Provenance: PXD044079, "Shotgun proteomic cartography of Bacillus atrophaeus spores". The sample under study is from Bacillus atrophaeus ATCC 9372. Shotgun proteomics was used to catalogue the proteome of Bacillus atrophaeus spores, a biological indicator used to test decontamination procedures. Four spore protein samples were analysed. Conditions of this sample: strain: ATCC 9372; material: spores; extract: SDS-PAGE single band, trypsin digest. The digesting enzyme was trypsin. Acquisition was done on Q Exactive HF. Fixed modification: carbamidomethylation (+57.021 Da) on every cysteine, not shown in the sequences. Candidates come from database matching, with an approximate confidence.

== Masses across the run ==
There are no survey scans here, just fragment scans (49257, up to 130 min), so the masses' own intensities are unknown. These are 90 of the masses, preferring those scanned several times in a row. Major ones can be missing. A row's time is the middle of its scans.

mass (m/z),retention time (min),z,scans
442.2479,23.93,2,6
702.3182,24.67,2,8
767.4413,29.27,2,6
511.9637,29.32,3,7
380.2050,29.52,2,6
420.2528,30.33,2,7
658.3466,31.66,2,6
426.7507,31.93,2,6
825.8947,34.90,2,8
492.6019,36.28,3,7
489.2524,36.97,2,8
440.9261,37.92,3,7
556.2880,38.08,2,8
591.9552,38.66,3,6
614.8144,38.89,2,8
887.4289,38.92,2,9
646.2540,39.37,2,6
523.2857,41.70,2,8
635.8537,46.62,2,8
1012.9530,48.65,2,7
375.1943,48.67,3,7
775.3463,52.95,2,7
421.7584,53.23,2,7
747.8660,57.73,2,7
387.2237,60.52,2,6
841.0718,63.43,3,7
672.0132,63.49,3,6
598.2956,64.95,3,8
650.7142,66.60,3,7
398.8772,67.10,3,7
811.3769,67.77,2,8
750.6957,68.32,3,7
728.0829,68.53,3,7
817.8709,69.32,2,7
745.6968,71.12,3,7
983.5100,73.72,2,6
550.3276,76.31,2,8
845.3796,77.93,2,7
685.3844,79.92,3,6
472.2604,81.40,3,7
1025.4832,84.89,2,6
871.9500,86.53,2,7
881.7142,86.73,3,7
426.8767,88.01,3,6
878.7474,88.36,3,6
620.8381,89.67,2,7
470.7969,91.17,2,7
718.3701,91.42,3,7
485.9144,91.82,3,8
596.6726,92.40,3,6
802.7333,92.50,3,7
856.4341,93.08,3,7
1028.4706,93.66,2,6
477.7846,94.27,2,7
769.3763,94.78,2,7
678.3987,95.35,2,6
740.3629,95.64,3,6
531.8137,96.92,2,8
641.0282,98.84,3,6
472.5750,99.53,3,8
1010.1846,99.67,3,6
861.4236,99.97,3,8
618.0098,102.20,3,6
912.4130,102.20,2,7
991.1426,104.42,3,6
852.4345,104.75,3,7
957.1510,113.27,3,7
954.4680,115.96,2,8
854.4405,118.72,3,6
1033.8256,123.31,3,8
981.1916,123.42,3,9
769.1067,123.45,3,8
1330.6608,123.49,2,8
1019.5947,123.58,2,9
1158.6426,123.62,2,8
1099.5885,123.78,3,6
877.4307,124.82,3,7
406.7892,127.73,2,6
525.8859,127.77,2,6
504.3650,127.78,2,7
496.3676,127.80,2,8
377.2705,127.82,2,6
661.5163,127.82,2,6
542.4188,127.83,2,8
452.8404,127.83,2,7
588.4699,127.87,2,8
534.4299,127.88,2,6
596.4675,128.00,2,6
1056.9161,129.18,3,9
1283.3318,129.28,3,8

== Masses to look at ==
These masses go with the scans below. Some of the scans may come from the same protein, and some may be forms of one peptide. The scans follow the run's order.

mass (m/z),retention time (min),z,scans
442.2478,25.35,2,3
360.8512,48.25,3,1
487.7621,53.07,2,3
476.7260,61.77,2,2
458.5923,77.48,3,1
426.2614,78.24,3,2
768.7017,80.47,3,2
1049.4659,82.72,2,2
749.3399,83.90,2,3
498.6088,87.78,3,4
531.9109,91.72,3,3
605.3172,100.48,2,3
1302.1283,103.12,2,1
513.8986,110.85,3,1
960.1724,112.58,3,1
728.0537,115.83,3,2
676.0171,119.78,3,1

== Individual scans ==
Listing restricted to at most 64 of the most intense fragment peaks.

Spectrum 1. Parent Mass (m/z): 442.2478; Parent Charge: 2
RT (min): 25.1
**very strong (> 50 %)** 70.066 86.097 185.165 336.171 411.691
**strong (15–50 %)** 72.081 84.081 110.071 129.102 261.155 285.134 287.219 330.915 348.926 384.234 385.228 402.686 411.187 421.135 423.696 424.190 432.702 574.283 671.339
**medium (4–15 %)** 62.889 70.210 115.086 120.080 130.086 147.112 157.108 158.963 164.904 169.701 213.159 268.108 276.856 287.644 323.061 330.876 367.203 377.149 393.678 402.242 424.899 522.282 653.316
Assigned peaks:
147.112  y1 +K
261.155  y2 +N
574.283  y5 +PTD
287.644  y5 2+
671.339  y6 +P
336.171  y6 2+
213.159  b2 +VI
129.102  y1-H2O
130.086  y1-NH3
185.165  a2
411.187  internal-PPTD
70.066  imm. P
72.081  imm. V
84.081  imm. K-NH3
86.097  imm. L/I
Shortlist:
1. VIPPTDNK | 0.98
Source protein: FeS cluster formation protein (BATR1942_14250, A0ABM5M0W1)

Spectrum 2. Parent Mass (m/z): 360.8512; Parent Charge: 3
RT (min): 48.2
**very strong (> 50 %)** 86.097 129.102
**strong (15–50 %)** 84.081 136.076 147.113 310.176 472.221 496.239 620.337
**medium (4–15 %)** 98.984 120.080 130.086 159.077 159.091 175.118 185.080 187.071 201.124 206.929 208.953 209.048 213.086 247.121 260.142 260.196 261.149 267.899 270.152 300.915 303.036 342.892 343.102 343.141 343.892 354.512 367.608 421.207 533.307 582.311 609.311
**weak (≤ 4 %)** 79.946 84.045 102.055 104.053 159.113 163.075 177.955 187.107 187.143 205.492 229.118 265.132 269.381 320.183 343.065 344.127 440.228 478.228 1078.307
Assigned peaks:
147.113  y1 +K
310.176  y2 +Y
496.239  y4 +GE
260.142  b2 +KM
472.221  b4 +PD
129.102  y1-H2O
130.086  y1-NH3
421.207  y3-H2O
478.228  y4-H2O
159.077  internal-GE-CO
187.071  internal-GE
201.124  internal-DI-CO
213.086  internal-PD
229.118  internal-DI
344.127  internal-MPD
84.045  imm. E-H2O
84.081  imm. K-NH3
86.097  imm. L/I
102.055  imm. E
104.053  imm. M
136.076  imm. Y
Shortlist:
1. KMPDIGEYK | 0.99
Source protein: FeS cluster formation protein (BATR1942_14250, A0ABM5M0W1)

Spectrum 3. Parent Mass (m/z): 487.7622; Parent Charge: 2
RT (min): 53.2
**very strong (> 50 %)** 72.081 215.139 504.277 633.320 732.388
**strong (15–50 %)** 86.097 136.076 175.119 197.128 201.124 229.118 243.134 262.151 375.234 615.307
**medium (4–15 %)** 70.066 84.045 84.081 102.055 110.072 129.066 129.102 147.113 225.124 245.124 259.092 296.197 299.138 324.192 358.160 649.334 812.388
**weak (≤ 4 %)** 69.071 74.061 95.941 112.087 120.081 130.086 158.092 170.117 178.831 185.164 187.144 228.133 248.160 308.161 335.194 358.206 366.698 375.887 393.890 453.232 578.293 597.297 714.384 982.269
Assigned peaks:
175.119  y1 +R
262.151  y2 +S
375.234  y3 +I
504.277  y4 +E
633.320  y5 +E
732.388  y6 +V
366.698  y6 2+
243.134  b2 +EI
158.092  y1-NH3
245.124  y2-NH3
358.206  y3-NH3
615.307  y5-H2O
308.161  y5-H2O 2+
714.384  y6-H2O
225.124  b2-H2O
324.192  b3-H2O
453.232  b4-H2O
102.055  a1
215.139  a2
201.124  internal-IS
229.118  internal-VE
259.092  internal-EE
358.160  internal-VEE
72.081  imm. V
84.045  imm. E-H2O
86.097  imm. L/I
112.087  imm. R-NH3
Shortlist:
1. EIVEEISR | 0.99
Source protein: FeS cluster formation protein (BATR1942_14250, A0ABM5M0W1)
Probably co-isolated: YYAGWSTK/2 at m/z 488.23, with y1 147.113, y2 248.160, y3 335.194, y5 578.293, y6 649.334, y7 812.388

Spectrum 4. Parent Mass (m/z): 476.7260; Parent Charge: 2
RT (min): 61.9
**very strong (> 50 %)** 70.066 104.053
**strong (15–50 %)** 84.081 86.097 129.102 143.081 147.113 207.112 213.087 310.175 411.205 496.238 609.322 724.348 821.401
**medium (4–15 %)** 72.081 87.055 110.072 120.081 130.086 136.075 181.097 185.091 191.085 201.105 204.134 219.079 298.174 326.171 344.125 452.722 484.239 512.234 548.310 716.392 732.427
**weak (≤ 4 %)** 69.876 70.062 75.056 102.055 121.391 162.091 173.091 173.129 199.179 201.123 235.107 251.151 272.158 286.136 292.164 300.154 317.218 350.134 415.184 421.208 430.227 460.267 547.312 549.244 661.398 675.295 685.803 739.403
Against scan 2, the neutral mass is about 128.09 Da lighter. The peaks in common include scan 2's y1, y2 and y4. Moved by the same mass: that scan's b4 to 344.125 (b3 here).
Assigned peaks:
147.113  y1 +K
310.175  y2 +Y
496.238  y4 +GE
609.322  y5 +I
724.348  y6 +D
821.401  y7 +P
411.205  y7 2+
344.125  b3 +MPD
129.102  y1-H2O
130.086  y1-NH3
292.164  y2-H2O
421.208  y3-H2O
201.105  a2
185.091  internal-PD-CO
213.087  internal-PD
300.154  internal-IGE
326.171  internal-PDI
350.134  internal-GEY
415.184  internal-DIGE
512.234  internal-PDIGE
675.295  internal-PDIGEY
70.066  imm. P
84.081  imm. K-NH3
86.097  imm. L/I
102.055  imm. E
104.053  imm. M
136.075  imm. Y
Shortlist:
1. MPDIGEYK | 0.99
Source protein: FeS cluster formation protein (BATR1942_14250, A0ABM5M0W1)

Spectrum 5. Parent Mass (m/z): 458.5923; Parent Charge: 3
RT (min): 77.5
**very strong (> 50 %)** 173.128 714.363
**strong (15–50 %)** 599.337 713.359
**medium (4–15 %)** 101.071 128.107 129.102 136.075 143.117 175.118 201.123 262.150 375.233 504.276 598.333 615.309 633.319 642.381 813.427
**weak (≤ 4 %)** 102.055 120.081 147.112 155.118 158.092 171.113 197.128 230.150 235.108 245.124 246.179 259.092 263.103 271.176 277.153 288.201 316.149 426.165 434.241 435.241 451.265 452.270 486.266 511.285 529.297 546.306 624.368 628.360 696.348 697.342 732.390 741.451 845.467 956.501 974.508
Against scan 3, the neutral mass is about 399.25 Da heavier. Recurring here: scan 3's y1, y2, y3, y4, y5 and y6. Moved by the same mass: that scan's b2 to 642.381 (b6 here).
Assigned peaks:
175.118  y1 +R
262.150  y2 +S
375.233  y3 +I
504.276  y4 +E
633.319  y5 +E
732.390  y6 +V
845.467  y7 +I
974.508  y8 +E
171.113  b2 +GL
529.297  b5 +TKE
642.381  b6 +I
741.451  b7 +V
158.092  y1-NH3
245.124  y2-NH3
486.266  y4-H2O
615.309  y5-H2O
956.501  y8-H2O
511.285  b5-H2O
624.368  b6-H2O
143.117  a2
102.055  imm. E
Shortlist:
1. GLTKEIVEEISR | 0.99
Source protein: FeS cluster formation protein (BATR1942_14250, A0ABM5M0W1)
Probably co-isolated: TVDFYLR/2 at m/z 457.24, with b2 201.123, y2 288.201, b3 316.149, y3 451.265, y4 598.333, y5 713.359

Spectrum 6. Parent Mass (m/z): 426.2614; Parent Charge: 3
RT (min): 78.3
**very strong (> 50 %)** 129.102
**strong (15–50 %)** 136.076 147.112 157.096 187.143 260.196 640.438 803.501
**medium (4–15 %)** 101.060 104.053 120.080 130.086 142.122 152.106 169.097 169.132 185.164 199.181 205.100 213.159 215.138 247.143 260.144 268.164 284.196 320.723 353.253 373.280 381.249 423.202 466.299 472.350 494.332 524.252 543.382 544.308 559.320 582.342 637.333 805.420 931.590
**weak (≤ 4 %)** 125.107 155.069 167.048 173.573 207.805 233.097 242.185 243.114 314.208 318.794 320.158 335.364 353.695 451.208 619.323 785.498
Assigned peaks:
147.112  y1 +K
260.196  y2 +L
373.280  y3 +I
187.143  y3 2+
472.350  y4 +V
543.382  y5 +A
640.438  y6 +P
320.723  y6 2+
803.501  y7 +Y
931.590  y8 +K
466.299  y8 2+
582.342  y10 2+ +TM
215.138  b2 +LT
637.333  b5 +MKY
805.420  b7 +PA
129.102  y1-H2O
130.086  y1-NH3
242.185  y2-H2O
619.323  b5-H2O
169.097  internal-PA
185.164  internal-VI-CO
213.159  internal-VI
268.164  internal-PAV
284.196  internal-AVI
381.249  internal-PAVI
423.202  internal-MKY
494.332  internal-PAVIL
524.252  internal-TMKY
104.053  imm. M
136.076  imm. Y
Shortlist:
1. LTMKYPAVILK | 0.99
Source protein: FeS cluster formation protein (BATR1942_14250, A0ABM5M0W1)

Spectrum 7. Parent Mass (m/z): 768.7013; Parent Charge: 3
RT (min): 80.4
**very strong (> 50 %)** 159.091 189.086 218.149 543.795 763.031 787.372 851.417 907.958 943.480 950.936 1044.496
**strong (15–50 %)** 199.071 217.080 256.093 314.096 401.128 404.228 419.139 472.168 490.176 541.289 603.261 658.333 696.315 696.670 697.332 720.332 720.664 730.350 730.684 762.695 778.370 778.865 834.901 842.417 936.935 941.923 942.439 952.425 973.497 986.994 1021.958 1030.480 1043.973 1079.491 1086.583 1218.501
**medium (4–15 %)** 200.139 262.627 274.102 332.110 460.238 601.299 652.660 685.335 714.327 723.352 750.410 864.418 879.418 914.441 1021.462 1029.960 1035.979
Assigned peaks:
218.149  y2 +AK
404.228  y3 +W
541.289  y4 +H
973.497  y7 +FRE
1086.583  y8 +I
543.795  y8 2+
787.372  y12 2+
851.417  y13 2+ +K
907.958  y14 2+ +L
943.480  y15 2+ +A
986.994  y16 2+ +S
658.333  y16 3+
1044.496  y17 2+ +D
696.670  y17 3+
217.080  b2 +DT
332.110  b3 +D
419.139  b4 +S
490.176  b5 +A
603.261  b6 +L
1218.501  b11
950.936  b16 2+
1043.973  b17 2+ +W
1079.491  b18 2+ +A
200.139  y2-H2O
778.370  y12-H2O 2+
778.865  y12-NH3 2+
842.417  y13-H2O 2+
199.071  b2-H2O
314.096  b3-H2O
401.128  b4-H2O
472.168  b5-H2O
714.327  b7-NH3
941.923  b16-H2O 2+
189.086  a2
762.695  parent-H2O 3+
763.031  parent-NH3 3+
256.093  internal-DSA-H2O
274.102  internal-DSA
159.091  imm. W
Shortlist:
1. DTDSALKENEDIFREHWAK | 0.99
Source protein: FeS cluster formation protein (BATR1942_14250, A0ABM5M0W1)

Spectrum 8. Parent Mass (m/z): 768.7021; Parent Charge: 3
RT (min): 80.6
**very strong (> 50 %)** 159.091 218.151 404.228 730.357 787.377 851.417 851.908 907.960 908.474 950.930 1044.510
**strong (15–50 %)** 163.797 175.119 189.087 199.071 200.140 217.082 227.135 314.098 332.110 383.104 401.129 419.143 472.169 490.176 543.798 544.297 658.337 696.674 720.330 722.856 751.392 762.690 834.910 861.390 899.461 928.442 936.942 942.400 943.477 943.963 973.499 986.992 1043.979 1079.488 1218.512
Same precursor as scan 7 and at about the same time. Recurring here: that scan's y12 2+, y13 2+, y14 2+, y15 2+, y16 2+, y16 3+, y17 2+ and y17 3+.
Assigned peaks:
218.151  y2 +AK
404.228  y3 +W
973.499  y7
543.798  y8 2+ +I
722.856  y11 2+ +NED
787.377  y12 2+ +E
851.417  y13 2+ +K
907.960  y14 2+ +L
943.477  y15 2+ +A
986.992  y16 2+ +S
658.337  y16 3+
1044.510  y17 2+ +D
696.674  y17 3+
730.357  y18 3+ +T
217.082  b2 +DT
332.110  b3 +D
419.143  b4 +S
490.176  b5 +A
1218.512  b11
950.930  b16 2+
1043.979  b17 2+ +W
1079.488  b18 2+ +A
200.140  y2-H2O
899.461  y14-NH3 2+
199.071  b2-H2O
314.098  b3-H2O
401.129  b4-H2O
472.169  b5-H2O
189.087  a2
762.690  parent-H2O 3+
159.091  imm. W
544.297  y8 2+ iso1
Shortlist:
1. DTDSALKENEDIFREHWAK | 0.99
Source protein: FeS cluster formation protein (BATR1942_14250, A0ABM5M0W1)

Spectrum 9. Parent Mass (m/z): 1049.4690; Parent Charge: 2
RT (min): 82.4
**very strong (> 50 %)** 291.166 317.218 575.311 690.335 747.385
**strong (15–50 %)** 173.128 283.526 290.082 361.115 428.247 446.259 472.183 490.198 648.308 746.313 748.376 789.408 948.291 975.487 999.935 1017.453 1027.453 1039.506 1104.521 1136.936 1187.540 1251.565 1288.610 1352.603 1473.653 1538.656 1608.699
Assigned peaks:
291.166  y3 +GSK
575.311  y6 +GNI
690.335  y7 +D
789.408  y8 +V
975.487  y9 +W
1104.521  y10 +E
1251.565  y11 +M[+15.9949]
1352.603  y12 +T
490.198  b4
746.313  b7 +ANA
1288.610  y12-CH4SO
472.183  b4-H2O
173.128  a2
290.082  internal-CE
361.115  internal-CEA
Shortlist:
1. TVCEANATM[+15.9949]EWVDGNIGSK | 0.99
Source protein: FeS cluster formation protein (BATR1942_14250, A0ABM5M0W1)

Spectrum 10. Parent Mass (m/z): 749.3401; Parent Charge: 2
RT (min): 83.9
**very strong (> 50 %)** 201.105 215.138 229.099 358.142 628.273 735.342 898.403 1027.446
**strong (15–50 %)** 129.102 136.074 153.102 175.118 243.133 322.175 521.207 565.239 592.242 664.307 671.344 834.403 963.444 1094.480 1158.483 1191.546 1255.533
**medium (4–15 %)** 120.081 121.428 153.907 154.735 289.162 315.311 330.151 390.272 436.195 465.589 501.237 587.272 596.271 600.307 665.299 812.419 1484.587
Assigned peaks:
175.118  y1 +R
289.162  y2 +N
436.195  y3 +M[+15.9949]
565.239  y4 +E
664.307  y5 +V
735.342  y6 +A
898.403  y7 +Y
1027.446  y8 +E
1158.483  y9 +M
1255.533  y10 +P
628.273  y10 2+
243.133  b2 +EL
501.237  y4-CH4SO
600.307  y5-CH4SO
671.344  y6-CH4SO
834.403  y7-CH4SO
963.444  y8-CH4SO
1191.546  y10-CH4SO
596.271  y10-CH4SO 2+
322.175  b3-H2O
215.138  a2
201.105  internal-PM-CO
229.099  internal-PM
358.142  internal-PME
521.207  internal-PMEY
592.242  internal-PMEYA
136.074  imm. Y
Shortlist:
1. ELPMEYAVEM[+15.9949]NR | 0.99
Source protein: FeS cluster formation protein (BATR1942_14250, A0ABM5M0W1)

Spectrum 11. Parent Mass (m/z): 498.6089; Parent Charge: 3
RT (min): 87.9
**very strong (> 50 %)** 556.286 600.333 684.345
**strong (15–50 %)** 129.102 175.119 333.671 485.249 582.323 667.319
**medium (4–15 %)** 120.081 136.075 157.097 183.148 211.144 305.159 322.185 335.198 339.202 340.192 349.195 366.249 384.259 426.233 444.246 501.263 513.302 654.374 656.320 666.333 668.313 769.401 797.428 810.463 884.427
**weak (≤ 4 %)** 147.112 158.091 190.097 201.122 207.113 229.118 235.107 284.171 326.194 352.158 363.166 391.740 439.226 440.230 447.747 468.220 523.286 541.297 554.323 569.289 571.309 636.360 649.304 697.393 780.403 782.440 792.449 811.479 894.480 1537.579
Assigned peaks:
175.119  y1 +R
322.185  y2 +F
485.249  y3 +Y
556.286  y4 +A
684.345  y5 +Q
797.428  y6 +L
894.480  y7 +P
447.747  y7 2+
157.097  b2 +GV
384.259  b4 +KV
600.333  b6 +DT
349.195  b7 2+ +P
810.463  b8 +L
158.091  y1-NH3
305.159  y2-NH3
468.220  y3-NH3
667.319  y5-NH3
780.403  y6-NH3
439.226  y7-NH3 2+
366.249  b4-H2O
582.323  b6-H2O
340.192  b7-H2O 2+
129.102  a2
183.148  internal-PL-CO
207.113  internal-AY-CO
211.144  internal-PL
235.107  internal-AY
339.202  internal-PLQ
363.166  internal-QAY
444.246  internal-KVDT
120.081  imm. F
136.075  imm. Y
Shortlist:
1. GVKVDTPLQAYFR | 0.99
Source protein: FeS cluster formation protein (BATR1942_14250, A0ABM5M0W1)

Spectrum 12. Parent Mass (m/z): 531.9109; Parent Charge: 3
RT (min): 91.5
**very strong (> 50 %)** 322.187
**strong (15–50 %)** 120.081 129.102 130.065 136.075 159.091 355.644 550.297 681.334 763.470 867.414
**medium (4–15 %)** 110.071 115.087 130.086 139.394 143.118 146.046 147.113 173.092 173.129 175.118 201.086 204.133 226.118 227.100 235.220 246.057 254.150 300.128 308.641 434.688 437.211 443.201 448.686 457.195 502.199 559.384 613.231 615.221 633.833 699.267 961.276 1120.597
Assigned peaks:
175.118  y1 +R
322.187  y2 +F
437.211  y3 +D
550.297  y4 +L
681.334  y5 +M
867.414  y6 +W
502.199  b4
300.128  b5 2+ +P
457.195  b7 2+ +QW
355.644  b6-NH3 2+
448.686  b7-NH3 2+
226.118  internal-KD[-18.0106]
227.100  internal-EP
120.081  imm. F
159.091  imm. W
Shortlist:
1. M[+15.9949]KD[-18.0106]EPQWMLDFR | 0.50
2. M[+15.9949]KDE[-18.0106]PQWMLDFR | 0.40
The site of the modification is ambiguous.
Source protein: FeS cluster formation protein (BATR1942_14250, A0ABM5M0W1)

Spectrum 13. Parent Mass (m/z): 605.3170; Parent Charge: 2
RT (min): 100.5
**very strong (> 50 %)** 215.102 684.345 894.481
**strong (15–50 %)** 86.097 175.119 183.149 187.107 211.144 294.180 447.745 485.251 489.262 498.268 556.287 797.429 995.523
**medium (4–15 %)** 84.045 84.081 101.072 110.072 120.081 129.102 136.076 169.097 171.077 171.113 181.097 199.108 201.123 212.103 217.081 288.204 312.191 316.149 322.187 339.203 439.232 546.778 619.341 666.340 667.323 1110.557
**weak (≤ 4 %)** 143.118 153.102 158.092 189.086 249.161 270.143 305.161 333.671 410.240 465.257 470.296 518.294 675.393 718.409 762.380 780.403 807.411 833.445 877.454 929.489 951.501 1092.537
Compared with scan 11, this peptide measures about 284.19 Da lighter. Recurring here: that scan's y1, y2, y3, y4, y5, y6, y7 and y7 2+. Moved by the same mass: scan 11's b6 to 316.149 (b3 here).
Assigned peaks:
175.119  y1 +R
322.187  y2 +F
485.251  y3 +Y
556.287  y4 +A
684.345  y5 +Q
797.429  y6 +L
894.481  y7 +P
447.745  y7 2+
995.523  y8 +T
498.268  y8 2+
1110.557  y9 +D
215.102  b2 +VD
316.149  b3 +T
158.092  y1-NH3
305.161  y2-NH3
667.323  y5-NH3
780.403  y6-NH3
877.454  y7-NH3
439.232  y7-NH3 2+
489.262  y8-H2O 2+
1092.537  y9-H2O
546.778  y9-H2O 2+
187.107  a2
171.113  internal-TP-CO
181.097  internal-TP-H2O
183.149  internal-PL-CO
189.086  internal-DT-CO
199.108  internal-TP
211.144  internal-PL
217.081  internal-DT
294.180  internal-TPL-H2O
312.191  internal-TPL
339.203  internal-PLQ
410.240  internal-PLQA
84.045  imm. Q-NH3
86.097  imm. L/I
101.072  imm. Q
120.081  imm. F
136.076  imm. Y
Shortlist:
1. VDTPLQAYFR | 0.99
Source protein: FeS cluster formation protein (BATR1942_14250, A0ABM5M0W1)

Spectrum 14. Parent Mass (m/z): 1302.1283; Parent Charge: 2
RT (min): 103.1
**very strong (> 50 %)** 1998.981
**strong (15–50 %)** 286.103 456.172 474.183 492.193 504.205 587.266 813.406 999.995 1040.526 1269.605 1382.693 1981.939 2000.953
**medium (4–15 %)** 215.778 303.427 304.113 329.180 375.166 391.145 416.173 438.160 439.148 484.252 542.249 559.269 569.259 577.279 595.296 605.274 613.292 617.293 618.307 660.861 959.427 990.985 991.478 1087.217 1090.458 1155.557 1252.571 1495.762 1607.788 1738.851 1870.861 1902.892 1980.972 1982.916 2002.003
Assigned peaks:
484.252  y4
613.292  y5 +E
813.406  y7 +SL
1040.526  y9 +NI
1155.557  y10 +D
1269.605  y11 +N
1382.693  y12 +L
1495.762  y13 +I
1738.851  y15 +NE
1998.981  y17 +PY
999.995  y17 2+
391.145  b4
492.193  b5 +T
605.274  b6 +I
329.180  y3-H2O
1252.571  y11-NH3
1607.788  y14-NH3
1980.972  y17-H2O
1981.939  y17-NH3
990.985  y17-H2O 2+
991.478  y17-NH3 2+
474.183  b5-H2O
587.266  b6-H2O
1090.458  b10-H2O
577.279  a6
286.103  internal-TSD-H2O
304.113  internal-TSD
375.166  internal-PYN
504.205  internal-PYNE
617.293  internal-PYNEI
Shortlist:
1. STSDTIPYNEILNDNISLEHEAK | 0.95
Source protein: FeS cluster formation protein (BATR1942_14250, A0ABM5M0W1)

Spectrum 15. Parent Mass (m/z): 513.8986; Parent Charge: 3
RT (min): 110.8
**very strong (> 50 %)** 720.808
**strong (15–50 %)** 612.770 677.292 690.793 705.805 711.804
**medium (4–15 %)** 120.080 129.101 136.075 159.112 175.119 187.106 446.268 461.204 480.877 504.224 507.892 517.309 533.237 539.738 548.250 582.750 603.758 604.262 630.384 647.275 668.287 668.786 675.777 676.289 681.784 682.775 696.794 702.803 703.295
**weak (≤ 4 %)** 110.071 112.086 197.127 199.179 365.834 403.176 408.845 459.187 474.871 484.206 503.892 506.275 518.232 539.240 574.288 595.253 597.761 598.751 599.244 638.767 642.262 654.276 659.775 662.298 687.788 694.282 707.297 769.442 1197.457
Assigned peaks: nothing assigned
Shortlist: unknown

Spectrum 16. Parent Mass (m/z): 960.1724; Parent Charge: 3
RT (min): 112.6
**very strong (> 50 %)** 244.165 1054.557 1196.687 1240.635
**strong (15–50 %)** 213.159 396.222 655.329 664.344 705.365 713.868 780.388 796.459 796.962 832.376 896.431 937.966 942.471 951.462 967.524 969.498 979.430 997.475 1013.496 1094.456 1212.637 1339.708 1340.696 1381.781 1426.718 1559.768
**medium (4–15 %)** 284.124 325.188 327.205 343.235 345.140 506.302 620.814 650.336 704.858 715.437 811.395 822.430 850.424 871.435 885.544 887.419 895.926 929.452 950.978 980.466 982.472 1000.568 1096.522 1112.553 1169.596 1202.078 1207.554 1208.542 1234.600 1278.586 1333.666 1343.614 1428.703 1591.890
Assigned peaks:
244.165  y2 +PK
343.235  y3 +V
506.302  y4 +Y
967.524  y9
1054.557  y10 +S
1240.635  y11 +W
620.814  y11 2+
1339.708  y12 +V
1333.666  y25 2+
213.159  b2 +VI
Shortlist:
1. VIPPTDNKFAALNSAVWSGGSFIYVPK | 0.90
Source protein: FeS cluster formation protein (BATR1942_14250, A0ABM5M0W1)
Probably co-isolated: IVNPLGQPVDGLGPILTSK/2 at m/z 959.55, with b3 327.205, y7 715.437, y9 885.544, y10 1000.568, y12 1196.687

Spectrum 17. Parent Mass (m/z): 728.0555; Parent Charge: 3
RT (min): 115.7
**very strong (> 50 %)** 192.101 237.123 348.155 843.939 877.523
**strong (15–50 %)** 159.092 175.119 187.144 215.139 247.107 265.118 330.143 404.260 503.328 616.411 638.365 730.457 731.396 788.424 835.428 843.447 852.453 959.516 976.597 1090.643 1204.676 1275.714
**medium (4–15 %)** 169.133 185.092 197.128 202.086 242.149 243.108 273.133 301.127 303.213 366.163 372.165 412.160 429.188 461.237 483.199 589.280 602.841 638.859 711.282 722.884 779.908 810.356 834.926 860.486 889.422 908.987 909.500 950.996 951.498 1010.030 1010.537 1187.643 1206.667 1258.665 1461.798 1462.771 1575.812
Assigned peaks:
175.119  y1 +R
303.213  y2 +K
404.260  y3 +T
503.328  y4 +V
616.411  y5 +L
730.457  y6 +N
877.523  y7 +F
976.597  y8 +V
1090.643  y9 +N
1204.676  y10 +N
602.841  y10 2+
1275.714  y11 +A
638.365  y11 2+
1461.798  y12 +W
731.396  y12 2+
1575.812  y13 +N
788.424  y13 2+
852.453  y14 2+ +Q
908.987  y15 2+ +I
959.516  y16 2+ +T
1010.030  y17 2+ +T
265.118  b2 +YT
366.163  b3 +T
860.486  y7-NH3
1187.643  y10-NH3
1258.665  y11-NH3
722.884  y12-NH3 2+
779.908  y13-NH3 2+
843.447  y14-H2O 2+
843.939  y14-NH3 2+
950.996  y16-NH3 2+
247.107  b2-H2O
348.155  b3-H2O
461.237  b4-H2O
889.422  b7-H2O
237.123  a2
187.144  internal-TI-CO
197.128  internal-TI-H2O
215.139  internal-TI
242.149  internal-IQ
243.108  internal-QN
273.133  internal-NW-CO
301.127  internal-NW
372.165  internal-NWA
429.188  internal-QNW
159.092  imm. W
951.498  y16-NH3 2+ iso1
1010.537  y17 2+ iso1
Shortlist:
1. YTTIQNWANNVFNLVTKR | 0.99
Source protein: FeS cluster formation protein (BATR1942_14250, A0ABM5M0W1)

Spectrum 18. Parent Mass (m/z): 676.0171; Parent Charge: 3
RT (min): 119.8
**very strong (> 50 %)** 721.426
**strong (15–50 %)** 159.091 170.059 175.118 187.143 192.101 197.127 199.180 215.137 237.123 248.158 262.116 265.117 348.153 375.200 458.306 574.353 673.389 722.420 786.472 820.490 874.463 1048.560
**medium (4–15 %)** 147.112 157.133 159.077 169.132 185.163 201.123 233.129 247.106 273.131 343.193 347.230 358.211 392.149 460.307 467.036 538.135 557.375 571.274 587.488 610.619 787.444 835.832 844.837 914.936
Compared with scan 17, this peptide measures about 156.12 Da lighter. Recurring here: that scan's b2. Moved by the same mass: scan 17's y5 to 460.307 (y4 here), y6 to 574.353 (y5 here), y7 to 721.426 (y6 here), y8 to 820.490 (y7 here), y10 to 1048.560 (y9 here).
Assigned peaks:
147.112  y1 +K
248.158  y2 +T
347.230  y3 +V
460.307  y4 +L
574.353  y5 +N
721.426  y6 +F
820.490  y7 +V
1048.560  y9 +NN
265.117  b2 +YT
247.106  b2-H2O
348.153  b3-H2O
237.123  a2
343.193  internal-TIQ
375.200  internal-FNL
159.091  imm. W
Shortlist:
1. YTTIQNWANNVFNLVTK | 0.99
Source protein: FeS cluster formation protein (BATR1942_14250, A0ABM5M0W1)

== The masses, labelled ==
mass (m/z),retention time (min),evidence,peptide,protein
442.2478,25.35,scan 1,VIPPTDNK,FeS cluster formation protein (A0ABM5M0W1)
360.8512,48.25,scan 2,KMPDIGEYK,FeS cluster formation protein (A0ABM5M0W1)
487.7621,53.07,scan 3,EIVEEISR,FeS cluster formation protein (A0ABM5M0W1)
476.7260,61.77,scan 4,MPDIGEYK,FeS cluster formation protein (A0ABM5M0W1)
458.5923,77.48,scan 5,GLTKEIVEEISR,FeS cluster formation protein (A0ABM5M0W1)
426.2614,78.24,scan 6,LTMKYPAVILK,FeS cluster formation protein (A0ABM5M0W1)
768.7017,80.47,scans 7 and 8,DTDSALKENEDIFREHWAK,FeS cluster formation protein (A0ABM5M0W1)
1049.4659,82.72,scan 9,TVCEANATM[+15.9949]EWVDGNIGSK,FeS cluster formation protein (A0ABM5M0W1)
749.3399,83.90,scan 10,ELPMEYAVEM[+15.9949]NR,FeS cluster formation protein (A0ABM5M0W1)
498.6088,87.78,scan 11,GVKVDTPLQAYFR,FeS cluster formation protein (A0ABM5M0W1)
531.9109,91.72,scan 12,M[+15.9949]KD[-18.0106]EPQWMLDFR (site uncertain),FeS cluster formation protein (A0ABM5M0W1)
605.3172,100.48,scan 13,VDTPLQAYFR,FeS cluster formation protein (A0ABM5M0W1)
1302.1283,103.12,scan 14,STSDTIPYNEILNDNISLEHEAK,FeS cluster formation protein (A0ABM5M0W1)
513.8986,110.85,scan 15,unassigned,-
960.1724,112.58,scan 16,VIPPTDNKFAALNSAVWSGGSFIYVPK,FeS cluster formation protein (A0ABM5M0W1)
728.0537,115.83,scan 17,YTTIQNWANNVFNLVTKR,FeS cluster formation protein (A0ABM5M0W1)
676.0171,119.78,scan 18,YTTIQNWANNVFNLVTK,FeS cluster formation protein (A0ABM5M0W1)

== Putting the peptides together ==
- Scans 1, 2, 3, 4, 5, 6, 7, 8, 9, 10, 11, 12, 13, 14, 16, 17 and 18: 16 peptides of FeS cluster formation protein (BATR1942_14250, A0ABM5M0W1). These scans cover residues 4-12, 28-51, 145-203, 258-305, 384-406 and 443-454 of its 465 residues.